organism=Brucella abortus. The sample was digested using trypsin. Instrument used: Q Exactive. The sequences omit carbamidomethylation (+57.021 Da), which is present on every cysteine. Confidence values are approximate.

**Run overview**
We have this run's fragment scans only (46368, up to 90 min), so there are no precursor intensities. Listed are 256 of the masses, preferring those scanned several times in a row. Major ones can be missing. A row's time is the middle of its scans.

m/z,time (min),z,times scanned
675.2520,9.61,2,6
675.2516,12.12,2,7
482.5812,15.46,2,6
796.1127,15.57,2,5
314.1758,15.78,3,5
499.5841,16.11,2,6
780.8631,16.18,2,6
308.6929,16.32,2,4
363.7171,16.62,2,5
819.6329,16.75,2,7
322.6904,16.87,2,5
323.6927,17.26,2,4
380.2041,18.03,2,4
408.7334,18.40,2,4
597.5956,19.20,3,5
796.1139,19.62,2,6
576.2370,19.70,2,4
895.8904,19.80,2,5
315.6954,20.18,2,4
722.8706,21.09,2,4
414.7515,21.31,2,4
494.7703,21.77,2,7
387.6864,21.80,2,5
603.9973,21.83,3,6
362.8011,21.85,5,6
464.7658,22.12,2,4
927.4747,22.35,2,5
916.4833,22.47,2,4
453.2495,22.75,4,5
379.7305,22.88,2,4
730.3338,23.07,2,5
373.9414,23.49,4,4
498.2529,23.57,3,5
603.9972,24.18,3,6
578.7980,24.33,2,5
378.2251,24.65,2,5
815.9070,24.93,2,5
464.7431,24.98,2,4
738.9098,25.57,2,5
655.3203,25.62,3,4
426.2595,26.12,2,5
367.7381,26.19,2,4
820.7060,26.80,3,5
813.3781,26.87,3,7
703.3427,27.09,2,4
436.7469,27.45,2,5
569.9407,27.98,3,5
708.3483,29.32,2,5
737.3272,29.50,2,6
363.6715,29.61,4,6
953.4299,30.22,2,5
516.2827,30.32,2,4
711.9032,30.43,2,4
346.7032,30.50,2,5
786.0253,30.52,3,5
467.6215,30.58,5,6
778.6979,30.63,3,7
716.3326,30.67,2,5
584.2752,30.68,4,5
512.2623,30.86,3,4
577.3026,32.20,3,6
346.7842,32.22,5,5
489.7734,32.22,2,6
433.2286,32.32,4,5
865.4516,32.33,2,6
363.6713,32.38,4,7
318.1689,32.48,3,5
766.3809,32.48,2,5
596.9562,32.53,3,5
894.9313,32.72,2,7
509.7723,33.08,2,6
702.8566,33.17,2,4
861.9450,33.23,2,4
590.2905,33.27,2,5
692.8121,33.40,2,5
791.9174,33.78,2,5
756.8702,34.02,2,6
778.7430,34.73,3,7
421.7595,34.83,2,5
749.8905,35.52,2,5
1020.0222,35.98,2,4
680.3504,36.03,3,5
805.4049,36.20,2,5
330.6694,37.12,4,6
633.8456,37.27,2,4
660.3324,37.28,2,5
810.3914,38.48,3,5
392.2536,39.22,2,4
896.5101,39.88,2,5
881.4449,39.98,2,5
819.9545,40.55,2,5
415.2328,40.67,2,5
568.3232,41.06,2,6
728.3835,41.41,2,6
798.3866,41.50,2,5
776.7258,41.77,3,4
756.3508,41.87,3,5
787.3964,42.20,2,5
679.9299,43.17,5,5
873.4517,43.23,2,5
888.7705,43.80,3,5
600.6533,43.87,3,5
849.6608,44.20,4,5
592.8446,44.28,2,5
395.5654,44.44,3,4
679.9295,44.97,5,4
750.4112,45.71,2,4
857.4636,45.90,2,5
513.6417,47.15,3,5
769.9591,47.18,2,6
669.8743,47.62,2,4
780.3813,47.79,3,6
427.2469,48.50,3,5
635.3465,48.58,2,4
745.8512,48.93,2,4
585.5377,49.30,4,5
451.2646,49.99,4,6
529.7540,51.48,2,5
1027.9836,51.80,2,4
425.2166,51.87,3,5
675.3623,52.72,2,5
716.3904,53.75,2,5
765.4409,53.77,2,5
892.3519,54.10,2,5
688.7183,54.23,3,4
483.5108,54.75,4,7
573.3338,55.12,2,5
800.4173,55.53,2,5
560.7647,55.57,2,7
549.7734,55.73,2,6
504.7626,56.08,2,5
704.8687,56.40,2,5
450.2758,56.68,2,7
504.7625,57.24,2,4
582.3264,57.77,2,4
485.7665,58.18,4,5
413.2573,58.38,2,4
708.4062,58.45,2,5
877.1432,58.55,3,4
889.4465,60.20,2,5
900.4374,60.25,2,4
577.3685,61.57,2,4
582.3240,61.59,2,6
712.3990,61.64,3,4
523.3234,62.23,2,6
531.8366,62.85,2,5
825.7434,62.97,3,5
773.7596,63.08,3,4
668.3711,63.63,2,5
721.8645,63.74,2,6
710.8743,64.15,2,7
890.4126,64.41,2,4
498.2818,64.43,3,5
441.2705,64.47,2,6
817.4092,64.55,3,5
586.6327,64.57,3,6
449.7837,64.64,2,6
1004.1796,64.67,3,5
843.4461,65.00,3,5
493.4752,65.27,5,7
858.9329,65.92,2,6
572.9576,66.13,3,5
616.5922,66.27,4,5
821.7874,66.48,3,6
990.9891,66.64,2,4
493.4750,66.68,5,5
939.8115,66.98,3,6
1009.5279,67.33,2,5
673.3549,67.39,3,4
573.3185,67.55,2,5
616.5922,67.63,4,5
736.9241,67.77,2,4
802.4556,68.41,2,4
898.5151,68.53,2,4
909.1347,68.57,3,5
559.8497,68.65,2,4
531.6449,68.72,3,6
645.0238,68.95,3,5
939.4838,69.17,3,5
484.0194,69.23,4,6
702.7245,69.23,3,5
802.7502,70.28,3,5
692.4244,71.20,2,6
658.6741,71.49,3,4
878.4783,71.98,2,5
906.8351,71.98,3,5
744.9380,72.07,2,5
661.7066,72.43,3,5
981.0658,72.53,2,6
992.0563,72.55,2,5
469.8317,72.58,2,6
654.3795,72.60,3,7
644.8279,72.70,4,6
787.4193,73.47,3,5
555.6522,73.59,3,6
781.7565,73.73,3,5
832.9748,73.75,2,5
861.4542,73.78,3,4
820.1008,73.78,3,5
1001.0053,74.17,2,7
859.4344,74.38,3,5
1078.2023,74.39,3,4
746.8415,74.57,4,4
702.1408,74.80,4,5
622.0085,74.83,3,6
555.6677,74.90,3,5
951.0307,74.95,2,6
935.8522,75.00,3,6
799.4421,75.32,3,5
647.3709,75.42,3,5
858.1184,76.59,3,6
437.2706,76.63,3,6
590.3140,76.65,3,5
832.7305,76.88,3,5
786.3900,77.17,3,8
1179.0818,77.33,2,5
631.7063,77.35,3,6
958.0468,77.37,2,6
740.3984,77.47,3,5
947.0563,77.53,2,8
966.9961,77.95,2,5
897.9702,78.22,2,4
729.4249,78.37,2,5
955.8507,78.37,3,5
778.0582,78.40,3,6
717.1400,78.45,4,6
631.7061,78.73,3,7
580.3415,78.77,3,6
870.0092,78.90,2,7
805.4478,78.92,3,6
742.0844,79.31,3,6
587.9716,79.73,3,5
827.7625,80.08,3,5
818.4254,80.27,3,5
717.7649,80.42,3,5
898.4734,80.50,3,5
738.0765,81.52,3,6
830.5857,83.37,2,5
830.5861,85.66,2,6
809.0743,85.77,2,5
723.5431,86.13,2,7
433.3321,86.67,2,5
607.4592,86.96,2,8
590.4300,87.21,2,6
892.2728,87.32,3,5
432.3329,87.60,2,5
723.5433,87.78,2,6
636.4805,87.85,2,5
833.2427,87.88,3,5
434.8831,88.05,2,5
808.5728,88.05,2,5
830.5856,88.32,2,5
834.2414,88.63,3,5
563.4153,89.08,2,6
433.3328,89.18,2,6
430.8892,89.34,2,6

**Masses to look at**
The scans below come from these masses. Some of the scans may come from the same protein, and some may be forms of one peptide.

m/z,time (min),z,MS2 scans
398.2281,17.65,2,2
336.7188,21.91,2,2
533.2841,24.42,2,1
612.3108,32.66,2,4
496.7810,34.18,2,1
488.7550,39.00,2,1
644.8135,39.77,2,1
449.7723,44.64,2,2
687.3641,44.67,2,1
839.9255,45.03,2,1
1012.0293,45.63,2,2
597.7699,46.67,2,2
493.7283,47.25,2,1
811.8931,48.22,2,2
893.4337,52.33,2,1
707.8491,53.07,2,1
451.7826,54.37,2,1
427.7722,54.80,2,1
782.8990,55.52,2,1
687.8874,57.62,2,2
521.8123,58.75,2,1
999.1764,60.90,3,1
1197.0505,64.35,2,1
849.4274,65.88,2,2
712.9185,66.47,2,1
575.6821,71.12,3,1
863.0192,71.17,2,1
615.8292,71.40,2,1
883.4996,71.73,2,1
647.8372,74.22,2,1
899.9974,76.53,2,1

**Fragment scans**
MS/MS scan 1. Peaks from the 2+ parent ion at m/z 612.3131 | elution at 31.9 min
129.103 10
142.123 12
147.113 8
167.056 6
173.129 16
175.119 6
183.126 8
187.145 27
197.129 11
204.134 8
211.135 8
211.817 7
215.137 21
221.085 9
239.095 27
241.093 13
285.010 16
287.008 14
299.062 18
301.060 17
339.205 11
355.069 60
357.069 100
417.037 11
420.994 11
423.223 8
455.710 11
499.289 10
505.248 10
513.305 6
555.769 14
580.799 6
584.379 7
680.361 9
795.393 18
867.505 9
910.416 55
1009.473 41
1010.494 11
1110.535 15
Leading candidate: none found

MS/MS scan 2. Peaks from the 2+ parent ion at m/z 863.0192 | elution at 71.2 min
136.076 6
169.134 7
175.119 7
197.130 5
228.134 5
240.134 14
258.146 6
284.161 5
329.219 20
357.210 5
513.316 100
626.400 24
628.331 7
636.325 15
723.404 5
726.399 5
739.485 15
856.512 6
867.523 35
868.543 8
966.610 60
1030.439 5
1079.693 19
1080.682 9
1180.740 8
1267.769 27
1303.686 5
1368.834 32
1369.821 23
Leading candidate: LSGVTSTIVQLIPLQR, probability 99%
From: LpcC, lipopolysaccharide core biosynthesis mannosyltransferase (lpcC, Q57C10)
Interpreted peaks:
mz,ion
175.12,y1
228.13,VQ internal
240.13,b3-H2O
258.15,b3
329.22,a4
357.21,b4
513.32,y4
626.40,y5
628.33,b7-H2O
739.49,y6
966.61,y8
1079.69,y9
1180.74,y10
1267.77,y11
1368.83,y12

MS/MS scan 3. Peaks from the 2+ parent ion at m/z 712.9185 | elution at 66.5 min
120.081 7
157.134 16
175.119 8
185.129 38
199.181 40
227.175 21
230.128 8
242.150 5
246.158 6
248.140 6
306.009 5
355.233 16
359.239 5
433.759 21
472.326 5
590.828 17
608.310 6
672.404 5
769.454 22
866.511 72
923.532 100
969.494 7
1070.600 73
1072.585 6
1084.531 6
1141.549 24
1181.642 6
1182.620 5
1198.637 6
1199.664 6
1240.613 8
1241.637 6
Leading candidate: LLQFGPPAEILAR, probability 99%
From: ABC transporter, ATP-binding protein (BruAb1_0218, Q57FF7)
Interpreted peaks:
mz,ion
120.08,immonium F
157.13,LA-CO internal
175.12,y1
185.13,LA internal
199.18,a2
227.18,b2
242.15,LQ internal
246.16,y2
355.23,b3
359.24,y3
433.76,y8^2
472.33,y4
590.83,y11-H2O^2
672.40,y6
769.45,y7
866.51,y8
923.53,y9
1070.60,y10
1181.64,y11-NH3

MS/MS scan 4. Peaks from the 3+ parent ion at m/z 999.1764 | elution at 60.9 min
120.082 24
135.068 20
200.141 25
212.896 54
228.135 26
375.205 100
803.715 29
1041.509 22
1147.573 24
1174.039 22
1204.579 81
Leading candidate: NLFIVPGATHYDLYDKPEYVDQAVAR selected as M+1, probability 60%
From: Dienelactone hydrolase domain protein (BruAb1_0061, Q57FV5), if the peptide is right
Interpreted peaks:
mz,ion
120.08,immonium F
200.14,a2
228.14,b2
375.21,b3
1041.51,y17^2
1147.57,y10
1204.58,y21^2

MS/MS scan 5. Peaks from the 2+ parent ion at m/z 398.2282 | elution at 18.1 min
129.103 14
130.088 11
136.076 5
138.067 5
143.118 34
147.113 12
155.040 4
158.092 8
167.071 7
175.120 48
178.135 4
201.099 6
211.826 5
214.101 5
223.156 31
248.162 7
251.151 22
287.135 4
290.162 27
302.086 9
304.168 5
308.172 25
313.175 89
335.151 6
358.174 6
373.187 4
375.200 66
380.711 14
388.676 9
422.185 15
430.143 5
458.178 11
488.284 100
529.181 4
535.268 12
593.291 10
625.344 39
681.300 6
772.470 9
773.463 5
Leading candidate: GIHIAER, probability 99%
From: Homospermidine synthase (BruAb2_0078, Q57A05)
Interpreted peaks:
mz,ion
143.12,a2
158.09,y1-NH3
175.12,y1
223.16,IH-CO internal
251.15,IH internal
287.14,y2-NH3
290.16,b3-H2O
304.17,y5-H2O^2
308.17,b3
313.18,y5^2
358.17,y3-NH3
375.20,y3
488.28,y4
625.34,y5

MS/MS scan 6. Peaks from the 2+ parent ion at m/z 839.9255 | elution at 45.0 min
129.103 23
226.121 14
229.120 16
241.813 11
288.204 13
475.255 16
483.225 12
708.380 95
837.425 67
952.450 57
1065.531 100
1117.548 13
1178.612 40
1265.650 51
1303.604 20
Leading candidate: IDGQSILDEPGHELR, probability 99%
From: ABC transporter, ATP-binding protein (BruAb1_0218, Q57FF7)
Interpreted peaks:
mz,ion
229.12,b2
288.20,y2
483.23,b5-H2O
708.38,y6
837.43,y7
952.45,y8
1065.53,y9
1178.61,y10
1265.65,y11

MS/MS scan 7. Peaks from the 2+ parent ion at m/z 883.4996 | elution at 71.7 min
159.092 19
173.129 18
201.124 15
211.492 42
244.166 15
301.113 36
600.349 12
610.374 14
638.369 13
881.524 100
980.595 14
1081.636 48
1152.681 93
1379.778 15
Leading candidate: TVGENIATVPALLGWPK, probability 99%
From: ABC transporter, ATP-binding protein (BruAb1_0218, Q57FF7)
Interpreted peaks:
mz,ion
159.09,immonium W
173.13,a2
201.12,b2
244.17,y2
301.11,GEN internal
600.35,y5
638.37,PALLGW internal
881.52,y8
980.60,y9
1081.64,y10
1152.68,y11

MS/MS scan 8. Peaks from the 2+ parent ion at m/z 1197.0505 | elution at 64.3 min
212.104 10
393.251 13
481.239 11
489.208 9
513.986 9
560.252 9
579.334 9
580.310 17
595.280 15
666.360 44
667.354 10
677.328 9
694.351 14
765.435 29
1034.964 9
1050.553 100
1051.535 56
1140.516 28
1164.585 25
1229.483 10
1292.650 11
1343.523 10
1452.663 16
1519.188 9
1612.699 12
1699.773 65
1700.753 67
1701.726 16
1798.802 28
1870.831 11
Leading candidate: NPGGPTAVSCCGANPGMVSWFVK, probability 99%
From: Homospermidine synthase (BruAb2_0078, Q57A05)
Interpreted peaks:
mz,ion
212.10,b2
393.25,y3
481.24,PGGPTA internal
579.33,y4
595.28,b7
666.36,y5
677.33,b8-NH3
694.35,b8
765.44,y6
1050.55,y9
1164.59,y10
1229.48,b13
1292.65,y12
1343.52,b14
1452.66,y13
1612.70,y14
1699.77,y15
1798.80,y16

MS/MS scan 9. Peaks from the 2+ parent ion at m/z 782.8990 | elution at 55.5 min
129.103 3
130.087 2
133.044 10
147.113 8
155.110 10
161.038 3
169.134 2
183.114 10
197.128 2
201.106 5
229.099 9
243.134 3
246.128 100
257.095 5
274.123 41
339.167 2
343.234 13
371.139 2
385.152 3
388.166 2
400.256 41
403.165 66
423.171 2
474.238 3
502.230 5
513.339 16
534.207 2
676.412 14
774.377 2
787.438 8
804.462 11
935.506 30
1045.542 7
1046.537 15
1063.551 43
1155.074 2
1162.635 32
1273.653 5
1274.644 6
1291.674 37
Leading candidate: CLEVQMQYLGPVK, probability 99%
From: Homospermidine synthase (BruAb2_0078, Q57A05)
Interpreted peaks:
mz,ion
129.10,y1-H2O
130.09,y1-NH3
133.04,a1
147.11,y1
169.13,PV-CO internal
197.13,PV internal
243.13,LE internal
246.13,a2
274.12,b2
343.23,y3
385.15,b3-H2O
388.17,QMQ internal
400.26,y4
403.17,b3
423.17,MQY internal
474.24,a4
502.23,b4
513.34,y5
676.41,y6
774.38,p-NH3^2
787.44,y7-NH3
804.46,y7
935.51,y8
1046.54,y9-NH3
1063.55,y9
1162.64,y10
1273.65,y11-H2O
1274.64,y11-NH3
1291.67,y11

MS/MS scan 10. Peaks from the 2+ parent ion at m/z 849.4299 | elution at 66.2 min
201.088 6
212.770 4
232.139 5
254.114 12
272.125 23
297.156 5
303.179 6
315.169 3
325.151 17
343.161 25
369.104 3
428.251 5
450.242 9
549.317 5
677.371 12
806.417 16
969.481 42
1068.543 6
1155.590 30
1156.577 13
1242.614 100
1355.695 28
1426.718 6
Leading candidate: EAAAISSVYEQVFAGR, probability 99%
From: LpcC, lipopolysaccharide core biosynthesis mannosyltransferase (lpcC, Q57C10)
Interpreted peaks:
mz,ion
201.09,b2
232.14,y2
254.11,b3-H2O
272.13,b3
303.18,y3
315.17,a4
325.15,b4-H2O
343.16,b4
450.24,y4
549.32,y5
677.37,y6
806.42,y7
969.48,y8
1068.54,y9
1155.59,y10
1242.61,y11
1355.70,y12
1426.72,y13

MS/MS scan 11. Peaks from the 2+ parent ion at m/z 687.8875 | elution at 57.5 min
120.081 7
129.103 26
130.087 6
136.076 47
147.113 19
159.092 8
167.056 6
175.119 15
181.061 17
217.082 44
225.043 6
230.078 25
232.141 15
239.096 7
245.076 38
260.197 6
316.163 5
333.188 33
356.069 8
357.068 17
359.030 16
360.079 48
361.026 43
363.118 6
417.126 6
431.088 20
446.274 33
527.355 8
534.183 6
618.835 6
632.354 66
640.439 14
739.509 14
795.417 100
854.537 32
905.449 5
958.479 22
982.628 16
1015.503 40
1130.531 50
Leading candidate: DNYKDVLGPLLK, probability 99%
From: Homospermidine synthase (BruAb2_0078, Q57A05)
Interpreted peaks:
mz,ion
129.10,y1-H2O
130.09,y1-NH3
136.08,immonium Y
147.11,y1
230.08,b2
260.20,y2
527.36,y5
640.44,y6
739.51,y7
854.54,y8
982.63,y9
Likely also present: DEDGYYWITGR [z=2] - y1 175.12, y2 232.14, b2 245.08, y3 333.19, b4 417.13, y4 446.27, y5 632.35, y6 795.42, y7 958.48, y8 1015.50, y9 1130.53

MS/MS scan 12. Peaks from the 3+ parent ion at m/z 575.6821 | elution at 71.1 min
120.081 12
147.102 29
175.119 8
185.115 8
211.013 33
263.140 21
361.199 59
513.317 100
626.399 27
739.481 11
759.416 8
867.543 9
Same neutral mass as scan 2, at another charge and at about the same time. Recurring here: scan 2's y1, y4, y5 and y6.
Leading candidate: LSGVTSTIVQLIPLQR, probability 90%
From: LpcC, lipopolysaccharide core biosynthesis mannosyltransferase (lpcC, Q57C10)
Interpreted peaks:
mz,ion
175.12,y1
513.32,y4
626.40,y5
739.48,y6
759.42,b8
867.54,y7

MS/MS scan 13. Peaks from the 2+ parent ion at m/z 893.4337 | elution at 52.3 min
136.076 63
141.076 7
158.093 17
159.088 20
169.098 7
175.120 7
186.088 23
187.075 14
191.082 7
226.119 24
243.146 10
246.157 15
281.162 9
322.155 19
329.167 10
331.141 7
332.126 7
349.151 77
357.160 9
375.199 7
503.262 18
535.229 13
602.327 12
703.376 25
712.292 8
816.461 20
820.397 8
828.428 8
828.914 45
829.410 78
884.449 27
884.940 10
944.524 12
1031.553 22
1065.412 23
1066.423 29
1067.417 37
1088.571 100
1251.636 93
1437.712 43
Leading candidate: NAYWYGSQLTVQEAR, probability 99%
From: Homospermidine synthase (BruAb2_0078, Q57A05)
Interpreted peaks:
mz,ion
136.08,immonium Y
158.09,a2
175.12,y1
186.09,b2
246.16,y2
331.14,b3-H2O
332.13,b3-NH3
349.15,b3
375.20,y3
503.26,y4
535.23,b4
602.33,y5
703.38,y6
816.46,y7
944.52,y8
1031.55,y9
1088.57,y10
1251.64,y11
1437.71,y12

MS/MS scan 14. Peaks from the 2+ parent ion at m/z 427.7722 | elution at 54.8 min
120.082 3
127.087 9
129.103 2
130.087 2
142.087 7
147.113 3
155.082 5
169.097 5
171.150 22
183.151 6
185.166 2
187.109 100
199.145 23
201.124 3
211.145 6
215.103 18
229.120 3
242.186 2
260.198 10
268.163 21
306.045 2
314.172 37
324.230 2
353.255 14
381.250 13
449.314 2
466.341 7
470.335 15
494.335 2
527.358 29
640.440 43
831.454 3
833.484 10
Relative to scan 11, this peptide measures about 520.23 Da lighter. The peaks in common include that scan's y1, y2, y5 and y6.
Leading candidate: DVLGPLLK, probability 99%
From: Homospermidine synthase (BruAb2_0078, Q57A05)
Interpreted peaks:
mz,ion
127.09,GP-CO internal
129.10,y1-H2O
130.09,y1-NH3
147.11,y1
155.08,GP internal
183.15,PL-CO internal
187.11,a2
211.15,PL internal
215.10,b2
242.19,y2-H2O
260.20,y2
324.23,PLL internal
381.25,LGPL internal
470.34,y4
527.36,y5
640.44,y6

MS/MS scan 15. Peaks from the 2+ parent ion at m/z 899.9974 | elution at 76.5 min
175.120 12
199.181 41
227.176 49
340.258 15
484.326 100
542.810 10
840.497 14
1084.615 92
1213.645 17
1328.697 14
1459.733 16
Leading candidate: ILLMDEPFGALDPVIR, probability 99%
From: ABC transporter, ATP-binding protein (BruAb1_0218, Q57FF7)
Interpreted peaks:
mz,ion
175.12,y1
199.18,a2
227.18,b2
340.26,b3
484.33,y4
542.81,y10^2
840.50,y8
1084.62,y10
1213.65,y11
1328.70,y12
1459.73,y13

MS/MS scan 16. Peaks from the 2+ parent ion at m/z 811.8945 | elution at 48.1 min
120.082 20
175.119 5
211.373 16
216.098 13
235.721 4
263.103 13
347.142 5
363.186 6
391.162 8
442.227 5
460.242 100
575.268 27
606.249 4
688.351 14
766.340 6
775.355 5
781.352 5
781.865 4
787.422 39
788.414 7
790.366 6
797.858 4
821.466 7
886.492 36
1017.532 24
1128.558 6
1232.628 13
Leading candidate: FDQSQMVVIDPSEK, probability 99%
From: Homospermidine synthase (BruAb2_0078, Q57A05)
Interpreted peaks:
mz,ion
120.08,immonium F
216.10,QS internal
263.10,b2
347.14,SQM internal
363.19,y3
391.16,b3
442.23,y4-H2O
460.24,y4
575.27,y5
606.25,b5
688.35,y6
787.42,y7
886.49,y8
1017.53,y9
1128.56,y10-NH3
1232.63,y11

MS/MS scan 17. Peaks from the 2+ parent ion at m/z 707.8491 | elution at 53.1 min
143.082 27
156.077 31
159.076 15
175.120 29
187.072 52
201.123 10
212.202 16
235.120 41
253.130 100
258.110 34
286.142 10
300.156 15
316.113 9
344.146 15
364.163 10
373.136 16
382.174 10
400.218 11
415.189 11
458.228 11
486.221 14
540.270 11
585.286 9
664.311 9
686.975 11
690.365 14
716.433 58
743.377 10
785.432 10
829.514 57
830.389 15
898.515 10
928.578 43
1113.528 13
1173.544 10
Leading candidate: AAVDEVSFTIEPH, probability 99%
From: ABC transporter, ATP-binding protein (BruAb1_0218, Q57FF7)
Interpreted peaks:
mz,ion
143.08,b2
156.08,y1
235.12,y2-H2O
253.13,y2
286.14,AVD internal
344.15,VDE internal
364.16,y3-H2O
382.17,y3
458.23,a5
486.22,b5
585.29,b6
743.38,y6
1173.54,y10

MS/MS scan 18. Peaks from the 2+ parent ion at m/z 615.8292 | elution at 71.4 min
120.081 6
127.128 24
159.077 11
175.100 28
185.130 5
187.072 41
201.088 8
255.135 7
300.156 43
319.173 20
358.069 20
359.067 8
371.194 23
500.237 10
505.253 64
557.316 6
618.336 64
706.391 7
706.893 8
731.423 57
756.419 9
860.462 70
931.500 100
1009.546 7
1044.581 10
Leading candidate: DALAELLWSGR, probability 99%
From: ABC transporter, ATP-binding protein (BruAb1_0218, Q57FF7)
Interpreted peaks:
mz,ion
159.08,a2
185.13,AL internal
187.07,b2
201.09,AE internal
300.16,b3
319.17,y3
371.19,b4
500.24,b5
505.25,y4
618.34,y5
731.42,y6
860.46,y7
931.50,y8
1044.58,y9

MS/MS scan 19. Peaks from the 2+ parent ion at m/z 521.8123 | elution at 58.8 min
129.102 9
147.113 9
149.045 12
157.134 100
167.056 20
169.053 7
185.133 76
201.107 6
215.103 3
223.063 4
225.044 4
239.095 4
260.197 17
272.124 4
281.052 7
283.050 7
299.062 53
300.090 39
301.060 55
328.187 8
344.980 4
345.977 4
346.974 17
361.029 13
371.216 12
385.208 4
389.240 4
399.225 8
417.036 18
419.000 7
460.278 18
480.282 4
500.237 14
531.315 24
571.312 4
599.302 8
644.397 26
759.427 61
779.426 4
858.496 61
Leading candidate: ALVDLAAELK, probability 99%
From: Homospermidine synthase (BruAb2_0078, Q57A05)
Interpreted peaks:
mz,ion
129.10,y1-H2O
147.11,y1
157.13,a2
215.10,VD internal
260.20,y2
272.12,AAE internal
328.19,LVD internal
371.22,y7-H2O^2
385.21,LAAE internal
389.24,y3
399.23,b4
460.28,y4
531.32,y5
644.40,y6
759.43,y7
858.50,y8

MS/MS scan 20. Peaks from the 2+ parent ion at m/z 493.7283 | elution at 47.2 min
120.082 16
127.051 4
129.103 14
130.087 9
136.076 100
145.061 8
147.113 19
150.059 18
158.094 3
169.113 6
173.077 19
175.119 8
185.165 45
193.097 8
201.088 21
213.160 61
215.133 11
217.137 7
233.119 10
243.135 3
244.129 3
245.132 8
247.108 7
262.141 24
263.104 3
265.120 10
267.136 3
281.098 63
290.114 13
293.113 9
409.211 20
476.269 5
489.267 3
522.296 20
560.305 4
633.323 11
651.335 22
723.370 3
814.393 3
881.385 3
Leading candidate: DGYELFDK, probability 99%
From: Dienelactone hydrolase domain protein (BruAb1_0061, Q57FV5)
Interpreted peaks:
mz,ion
120.08,immonium F
129.10,y1-H2O
130.09,y1-NH3
136.08,immonium Y
145.06,a2
147.11,y1
243.14,EL internal
244.13,y2-H2O
262.14,y2
263.10,FD internal
265.12,YE-CO internal
293.11,YE internal
409.21,y3
522.30,y4
633.32,y5-H2O
651.34,y5
814.39,y6

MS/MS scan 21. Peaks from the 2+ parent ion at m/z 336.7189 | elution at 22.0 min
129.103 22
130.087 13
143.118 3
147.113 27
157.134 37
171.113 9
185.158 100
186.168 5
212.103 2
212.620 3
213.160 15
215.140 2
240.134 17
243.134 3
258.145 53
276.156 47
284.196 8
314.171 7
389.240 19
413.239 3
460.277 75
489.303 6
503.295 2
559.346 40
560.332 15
Leading candidate: no peptide assigned

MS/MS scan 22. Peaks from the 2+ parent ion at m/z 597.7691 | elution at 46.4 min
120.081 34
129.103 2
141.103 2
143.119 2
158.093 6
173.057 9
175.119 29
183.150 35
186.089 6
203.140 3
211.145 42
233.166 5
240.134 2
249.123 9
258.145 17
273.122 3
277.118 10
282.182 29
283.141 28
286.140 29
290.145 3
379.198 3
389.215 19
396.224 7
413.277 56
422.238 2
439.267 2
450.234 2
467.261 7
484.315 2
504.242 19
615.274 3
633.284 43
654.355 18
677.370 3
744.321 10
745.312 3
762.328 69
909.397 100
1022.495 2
Leading candidate: DGLFEEDVDR, probability 99%
From: Homospermidine synthase (BruAb2_0078, Q57A05)
Interpreted peaks:
mz,ion
120.08,immonium F
158.09,y1-NH3
173.06,b2
175.12,y1
249.12,FE-CO internal
258.15,a3
273.12,y2-NH3
277.12,FE internal
286.14,b3
290.15,y2
389.22,y3
504.24,y4
615.27,y5-H2O
633.28,y5
744.32,y6-H2O
762.33,y6
909.40,y7

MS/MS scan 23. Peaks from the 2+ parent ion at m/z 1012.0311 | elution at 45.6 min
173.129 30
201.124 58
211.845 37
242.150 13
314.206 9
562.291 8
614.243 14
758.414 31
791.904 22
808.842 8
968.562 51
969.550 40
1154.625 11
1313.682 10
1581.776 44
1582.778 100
Leading candidate: TVLQPGDASGEPLPVTASQR, probability 90%
From: ABC transporter, ATP-binding protein (BruAb1_0218, Q57FF7)
Interpreted peaks:
mz,ion
173.13,a2
201.12,b2
242.15,LQ internal
314.21,b3
562.29,y5
758.41,y7
968.56,y9
1154.63,y11
1581.78,y16

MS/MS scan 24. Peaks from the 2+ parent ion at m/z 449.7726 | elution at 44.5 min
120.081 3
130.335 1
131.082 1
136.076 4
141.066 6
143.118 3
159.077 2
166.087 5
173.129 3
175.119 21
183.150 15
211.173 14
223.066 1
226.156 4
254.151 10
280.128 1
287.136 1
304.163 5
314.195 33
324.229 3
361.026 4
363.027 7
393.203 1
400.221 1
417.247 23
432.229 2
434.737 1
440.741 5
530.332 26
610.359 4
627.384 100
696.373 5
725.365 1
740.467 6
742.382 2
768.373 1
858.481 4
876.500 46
Leading candidate: GTLPLIER, probability 99%
From: Homospermidine synthase (BruAb2_0078, Q57A05)
Interpreted peaks:
mz,ion
131.08,a2
141.07,b2-H2O
159.08,b2
175.12,y1
254.15,b3-H2O
287.14,y2-NH3
304.16,y2
314.20,y5^2
324.23,LPL internal
400.22,y3-NH3
417.25,y3
530.33,y4
610.36,y5-NH3
627.38,y5
740.47,y6

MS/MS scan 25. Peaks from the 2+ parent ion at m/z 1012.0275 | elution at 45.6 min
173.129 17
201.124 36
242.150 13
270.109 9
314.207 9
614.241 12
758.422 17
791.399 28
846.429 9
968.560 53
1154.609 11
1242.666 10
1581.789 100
Same precursor as scan 23 and at about the same time. Shared peaks include that scan's b2, b3, y7, y9, y11 and y16.
Leading candidate: TVLQPGDASGEPLPVTASQR, probability 90%
From: ABC transporter, ATP-binding protein (BruAb1_0218, Q57FF7)
Interpreted peaks:
mz,ion
173.13,a2
201.12,b2
242.15,LQ internal
270.11,PGD internal
314.21,b3
758.42,y7
791.40,y16^2
846.43,y17-H2O^2
968.56,y9
1154.61,y11
1581.79,y16

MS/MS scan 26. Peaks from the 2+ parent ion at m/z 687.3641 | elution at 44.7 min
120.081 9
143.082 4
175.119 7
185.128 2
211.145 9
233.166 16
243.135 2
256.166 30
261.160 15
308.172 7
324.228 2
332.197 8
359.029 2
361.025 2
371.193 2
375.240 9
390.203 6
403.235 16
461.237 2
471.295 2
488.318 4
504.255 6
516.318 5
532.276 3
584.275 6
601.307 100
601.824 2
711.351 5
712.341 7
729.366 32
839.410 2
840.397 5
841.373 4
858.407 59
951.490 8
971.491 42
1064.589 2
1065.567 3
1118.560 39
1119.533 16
Leading candidate: AAIFLEQPGGNTR, probability 99%
From: Homospermidine synthase (BruAb2_0078, Q57A05)
Interpreted peaks:
mz,ion
120.08,immonium F
143.08,b2
175.12,y1
185.13,AI internal
233.17,IF-CO internal
243.14,LE internal
256.17,b3
261.16,IF internal
332.20,AIF internal
371.19,LEQ internal
375.24,a4
390.20,FLE internal
403.24,b4
504.26,y5
516.32,b5
584.28,y6-NH3
601.31,y6
711.35,y7-H2O
712.34,y7-NH3
729.37,y7
840.40,y8-H2O
841.37,y8-NH3
858.41,y8
971.49,y9
1118.56,y10

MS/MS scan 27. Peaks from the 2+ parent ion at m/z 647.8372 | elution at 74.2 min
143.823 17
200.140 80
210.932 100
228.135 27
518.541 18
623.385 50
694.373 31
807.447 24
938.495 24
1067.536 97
Leading candidate: NIEMLAGIFMR, probability 90%
From: LpcC, lipopolysaccharide core biosynthesis mannosyltransferase (lpcC, Q57C10)
Interpreted peaks:
mz,ion
200.14,a2
228.14,b2
694.37,y6
807.45,y7
938.50,y8
1067.54,y9

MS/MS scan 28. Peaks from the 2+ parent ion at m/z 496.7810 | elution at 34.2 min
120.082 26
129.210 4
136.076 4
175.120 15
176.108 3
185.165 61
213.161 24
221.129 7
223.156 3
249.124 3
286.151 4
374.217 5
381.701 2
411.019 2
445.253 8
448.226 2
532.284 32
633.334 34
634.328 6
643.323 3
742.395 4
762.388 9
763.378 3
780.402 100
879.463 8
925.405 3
Leading candidate: LVFTSAAQR, probability 99%
From: LpcC, lipopolysaccharide core biosynthesis mannosyltransferase (lpcC, Q57C10)
Interpreted peaks:
mz,ion
120.08,immonium F
175.12,y1
185.17,a2
213.16,b2
221.13,FT-CO internal
249.12,FT internal
286.15,y2-NH3
374.22,y3
381.70,y7-H2O^2
445.25,y4
532.28,y5
633.33,y6
762.39,y7-H2O
763.38,y7-NH3
780.40,y7
879.46,y8

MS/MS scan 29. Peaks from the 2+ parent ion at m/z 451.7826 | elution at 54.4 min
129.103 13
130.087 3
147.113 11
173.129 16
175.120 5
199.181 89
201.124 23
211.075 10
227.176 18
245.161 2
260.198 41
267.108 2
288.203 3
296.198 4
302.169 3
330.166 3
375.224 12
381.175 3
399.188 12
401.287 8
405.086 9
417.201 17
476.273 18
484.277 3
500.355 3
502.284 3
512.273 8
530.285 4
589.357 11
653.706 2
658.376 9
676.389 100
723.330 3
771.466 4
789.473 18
Leading candidate: LLSLTDLK, probability 99%
From: ABC transporter, ATP-binding protein (BruAb1_0218, Q57FF7)
Interpreted peaks:
mz,ion
129.10,y1-H2O
130.09,y1-NH3
147.11,y1
173.13,LS-CO internal
199.18,a2
201.12,LS internal
227.18,b2
260.20,y2
296.20,b3-H2O
302.17,SLT internal
330.17,LTD internal
375.22,y3
417.20,SLTD internal
476.27,y4
589.36,y5
658.38,y6-H2O
676.39,y6
771.47,y7-H2O
789.47,y7

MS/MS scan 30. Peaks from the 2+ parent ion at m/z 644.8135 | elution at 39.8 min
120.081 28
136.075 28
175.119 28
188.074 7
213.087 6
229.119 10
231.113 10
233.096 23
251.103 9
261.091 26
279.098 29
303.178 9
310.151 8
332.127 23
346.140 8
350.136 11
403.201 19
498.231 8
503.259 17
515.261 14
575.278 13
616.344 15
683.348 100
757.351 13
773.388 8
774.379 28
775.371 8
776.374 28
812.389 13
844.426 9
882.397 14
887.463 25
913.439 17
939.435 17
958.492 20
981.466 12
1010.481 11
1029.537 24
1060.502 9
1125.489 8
Leading candidate: LDFTEPAPQDR, probability 99%
From: Homospermidine synthase (BruAb2_0078, Q57A05)
Interpreted peaks:
mz,ion
120.08,immonium F
175.12,y1
229.12,b2
498.23,y4-NH3
515.26,y4
683.35,y6
812.39,y7
913.44,y8
981.47,b9-H2O
1060.50,y9

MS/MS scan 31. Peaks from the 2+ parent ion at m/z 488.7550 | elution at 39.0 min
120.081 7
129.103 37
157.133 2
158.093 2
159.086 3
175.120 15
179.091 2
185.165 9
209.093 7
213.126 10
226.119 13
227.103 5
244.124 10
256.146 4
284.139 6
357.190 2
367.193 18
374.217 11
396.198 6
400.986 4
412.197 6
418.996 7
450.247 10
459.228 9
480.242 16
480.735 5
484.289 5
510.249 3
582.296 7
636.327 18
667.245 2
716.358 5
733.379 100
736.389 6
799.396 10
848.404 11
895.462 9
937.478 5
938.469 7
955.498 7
Leading candidate: KDPWQFR, probability 99%
From: Homospermidine synthase (BruAb2_0078, Q57A05)
Interpreted peaks:
mz,ion
120.08,immonium F
158.09,y1-NH3
175.12,y1
226.12,b2-H2O
227.10,b2-NH3
256.15,PW-CO internal
284.14,PW internal
367.19,y5^2
412.20,PWQ internal
450.25,y3
480.24,p-NH3^2
636.33,y4
716.36,y5-NH3
733.38,y5
848.40,y6

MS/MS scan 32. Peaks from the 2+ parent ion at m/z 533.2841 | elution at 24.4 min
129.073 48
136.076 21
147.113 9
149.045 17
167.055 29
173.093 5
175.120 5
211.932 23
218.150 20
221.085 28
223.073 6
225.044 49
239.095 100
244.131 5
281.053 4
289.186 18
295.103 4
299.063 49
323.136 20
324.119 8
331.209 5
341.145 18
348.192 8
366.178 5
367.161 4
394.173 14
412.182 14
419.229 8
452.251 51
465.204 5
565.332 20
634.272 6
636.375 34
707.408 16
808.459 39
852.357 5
Leading candidate: EQTAAIYAAK, probability 99%
From: Dienelactone hydrolase domain protein (BruAb1_0061, Q57FV5)
Interpreted peaks:
mz,ion
136.08,immonium Y
147.11,y1
218.15,y2
244.13,TAA internal
289.19,y3
341.15,b3-H2O
348.19,AIY internal
412.18,b4-H2O
419.23,AAIY internal
452.25,y4
565.33,y5
636.38,y6
707.41,y7
808.46,y8

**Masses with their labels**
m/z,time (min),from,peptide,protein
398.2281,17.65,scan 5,GIHIAER,Homospermidine synthase (Q57A05)
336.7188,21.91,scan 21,not assigned,-
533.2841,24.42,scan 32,EQTAAIYAAK,Dienelactone hydrolase domain protein (Q57FV5)
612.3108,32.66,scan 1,not assigned,-
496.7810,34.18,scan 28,LVFTSAAQR,lpcC
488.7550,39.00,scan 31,KDPWQFR,Homospermidine synthase (Q57A05)
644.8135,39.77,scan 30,LDFTEPAPQDR,Homospermidine synthase (Q57A05)
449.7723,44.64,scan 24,GTLPLIER,Homospermidine synthase (Q57A05)
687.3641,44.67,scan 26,AAIFLEQPGGNTR,Homospermidine synthase (Q57A05)
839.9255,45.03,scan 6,IDGQSILDEPGHELR,"ABC transporter, ATP-binding protein (Q57FF7)"
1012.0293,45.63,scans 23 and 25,TVLQPGDASGEPLPVTASQR,"ABC transporter, ATP-binding protein (Q57FF7)"
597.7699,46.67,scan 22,DGLFEEDVDR,Homospermidine synthase (Q57A05)
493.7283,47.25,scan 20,DGYELFDK,Dienelactone hydrolase domain protein (Q57FV5)
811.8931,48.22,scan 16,FDQSQMVVIDPSEK,Homospermidine synthase (Q57A05)
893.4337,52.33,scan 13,NAYWYGSQLTVQEAR,Homospermidine synthase (Q57A05)
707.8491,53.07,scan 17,AAVDEVSFTIEPH,"ABC transporter, ATP-binding protein (Q57FF7)"
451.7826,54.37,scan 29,LLSLTDLK,"ABC transporter, ATP-binding protein (Q57FF7)"
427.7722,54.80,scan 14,DVLGPLLK,Homospermidine synthase (Q57A05)
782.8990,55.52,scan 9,CLEVQMQYLGPVK,Homospermidine synthase (Q57A05)
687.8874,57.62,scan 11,DNYKDVLGPLLK,Homospermidine synthase (Q57A05)
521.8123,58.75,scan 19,ALVDLAAELK,Homospermidine synthase (Q57A05)
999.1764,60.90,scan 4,NLFIVPGATHYDLYDKPEYVDQAVAR selected as M+1 (uncertain),"Dienelactone hydrolase domain protein (Q57FV5), if the peptide is right"
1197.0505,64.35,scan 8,NPGGPTAVSCCGANPGMVSWFVK,Homospermidine synthase (Q57A05)
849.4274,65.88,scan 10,EAAAISSVYEQVFAGR,lpcC
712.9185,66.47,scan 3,LLQFGPPAEILAR,"ABC transporter, ATP-binding protein (Q57FF7)"
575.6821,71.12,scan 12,LSGVTSTIVQLIPLQR,lpcC
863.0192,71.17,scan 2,LSGVTSTIVQLIPLQR,lpcC
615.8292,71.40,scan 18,DALAELLWSGR,"ABC transporter, ATP-binding protein (Q57FF7)"
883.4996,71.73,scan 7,TVGENIATVPALLGWPK,"ABC transporter, ATP-binding protein (Q57FF7)"
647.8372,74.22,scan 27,NIEMLAGIFMR,lpcC
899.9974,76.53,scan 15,ILLMDEPFGALDPVIR,"ABC transporter, ATP-binding protein (Q57FF7)"

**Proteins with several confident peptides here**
- Scans 2, 10, 12, 27 and 28: 4 peptides of LpcC, lipopolysaccharide core biosynthesis mannosyltransferase (lpcC, Q57C10). These scans cover residues 23-38, 83-93, 102-110 and 339-354 of its 354 residues.
- Scans 3, 6, 7, 15, 17, 18, 23, 25 and 29: 8 peptides of ABC transporter, ATP-binding protein (BruAb1_0218, Q57FF7). These scans cover residues 15-27, 60-74, 91-107, 156-171, 214-226 and 245-283 of its 312 residues.
- Scans 5, 8, 9, 11, 13, 14, 16, 19, 22, 24, 26, 30 and 31: 13 peptides of Homospermidine synthase (BruAb2_0078, Q57A05). These scans cover residues 27-34, 38-51, 71-82, 151-173, 175-195, 209-215, 270-282, 378-392, 435-447 and 460-476 of its 481 residues.
- Scans 20 and 32: 2 peptides of Dienelactone hydrolase domain protein (BruAb1_0061, Q57FV5). These scans cover residues 43-52 and 259-266 of its 307 residues. Scan 4 may belong here too.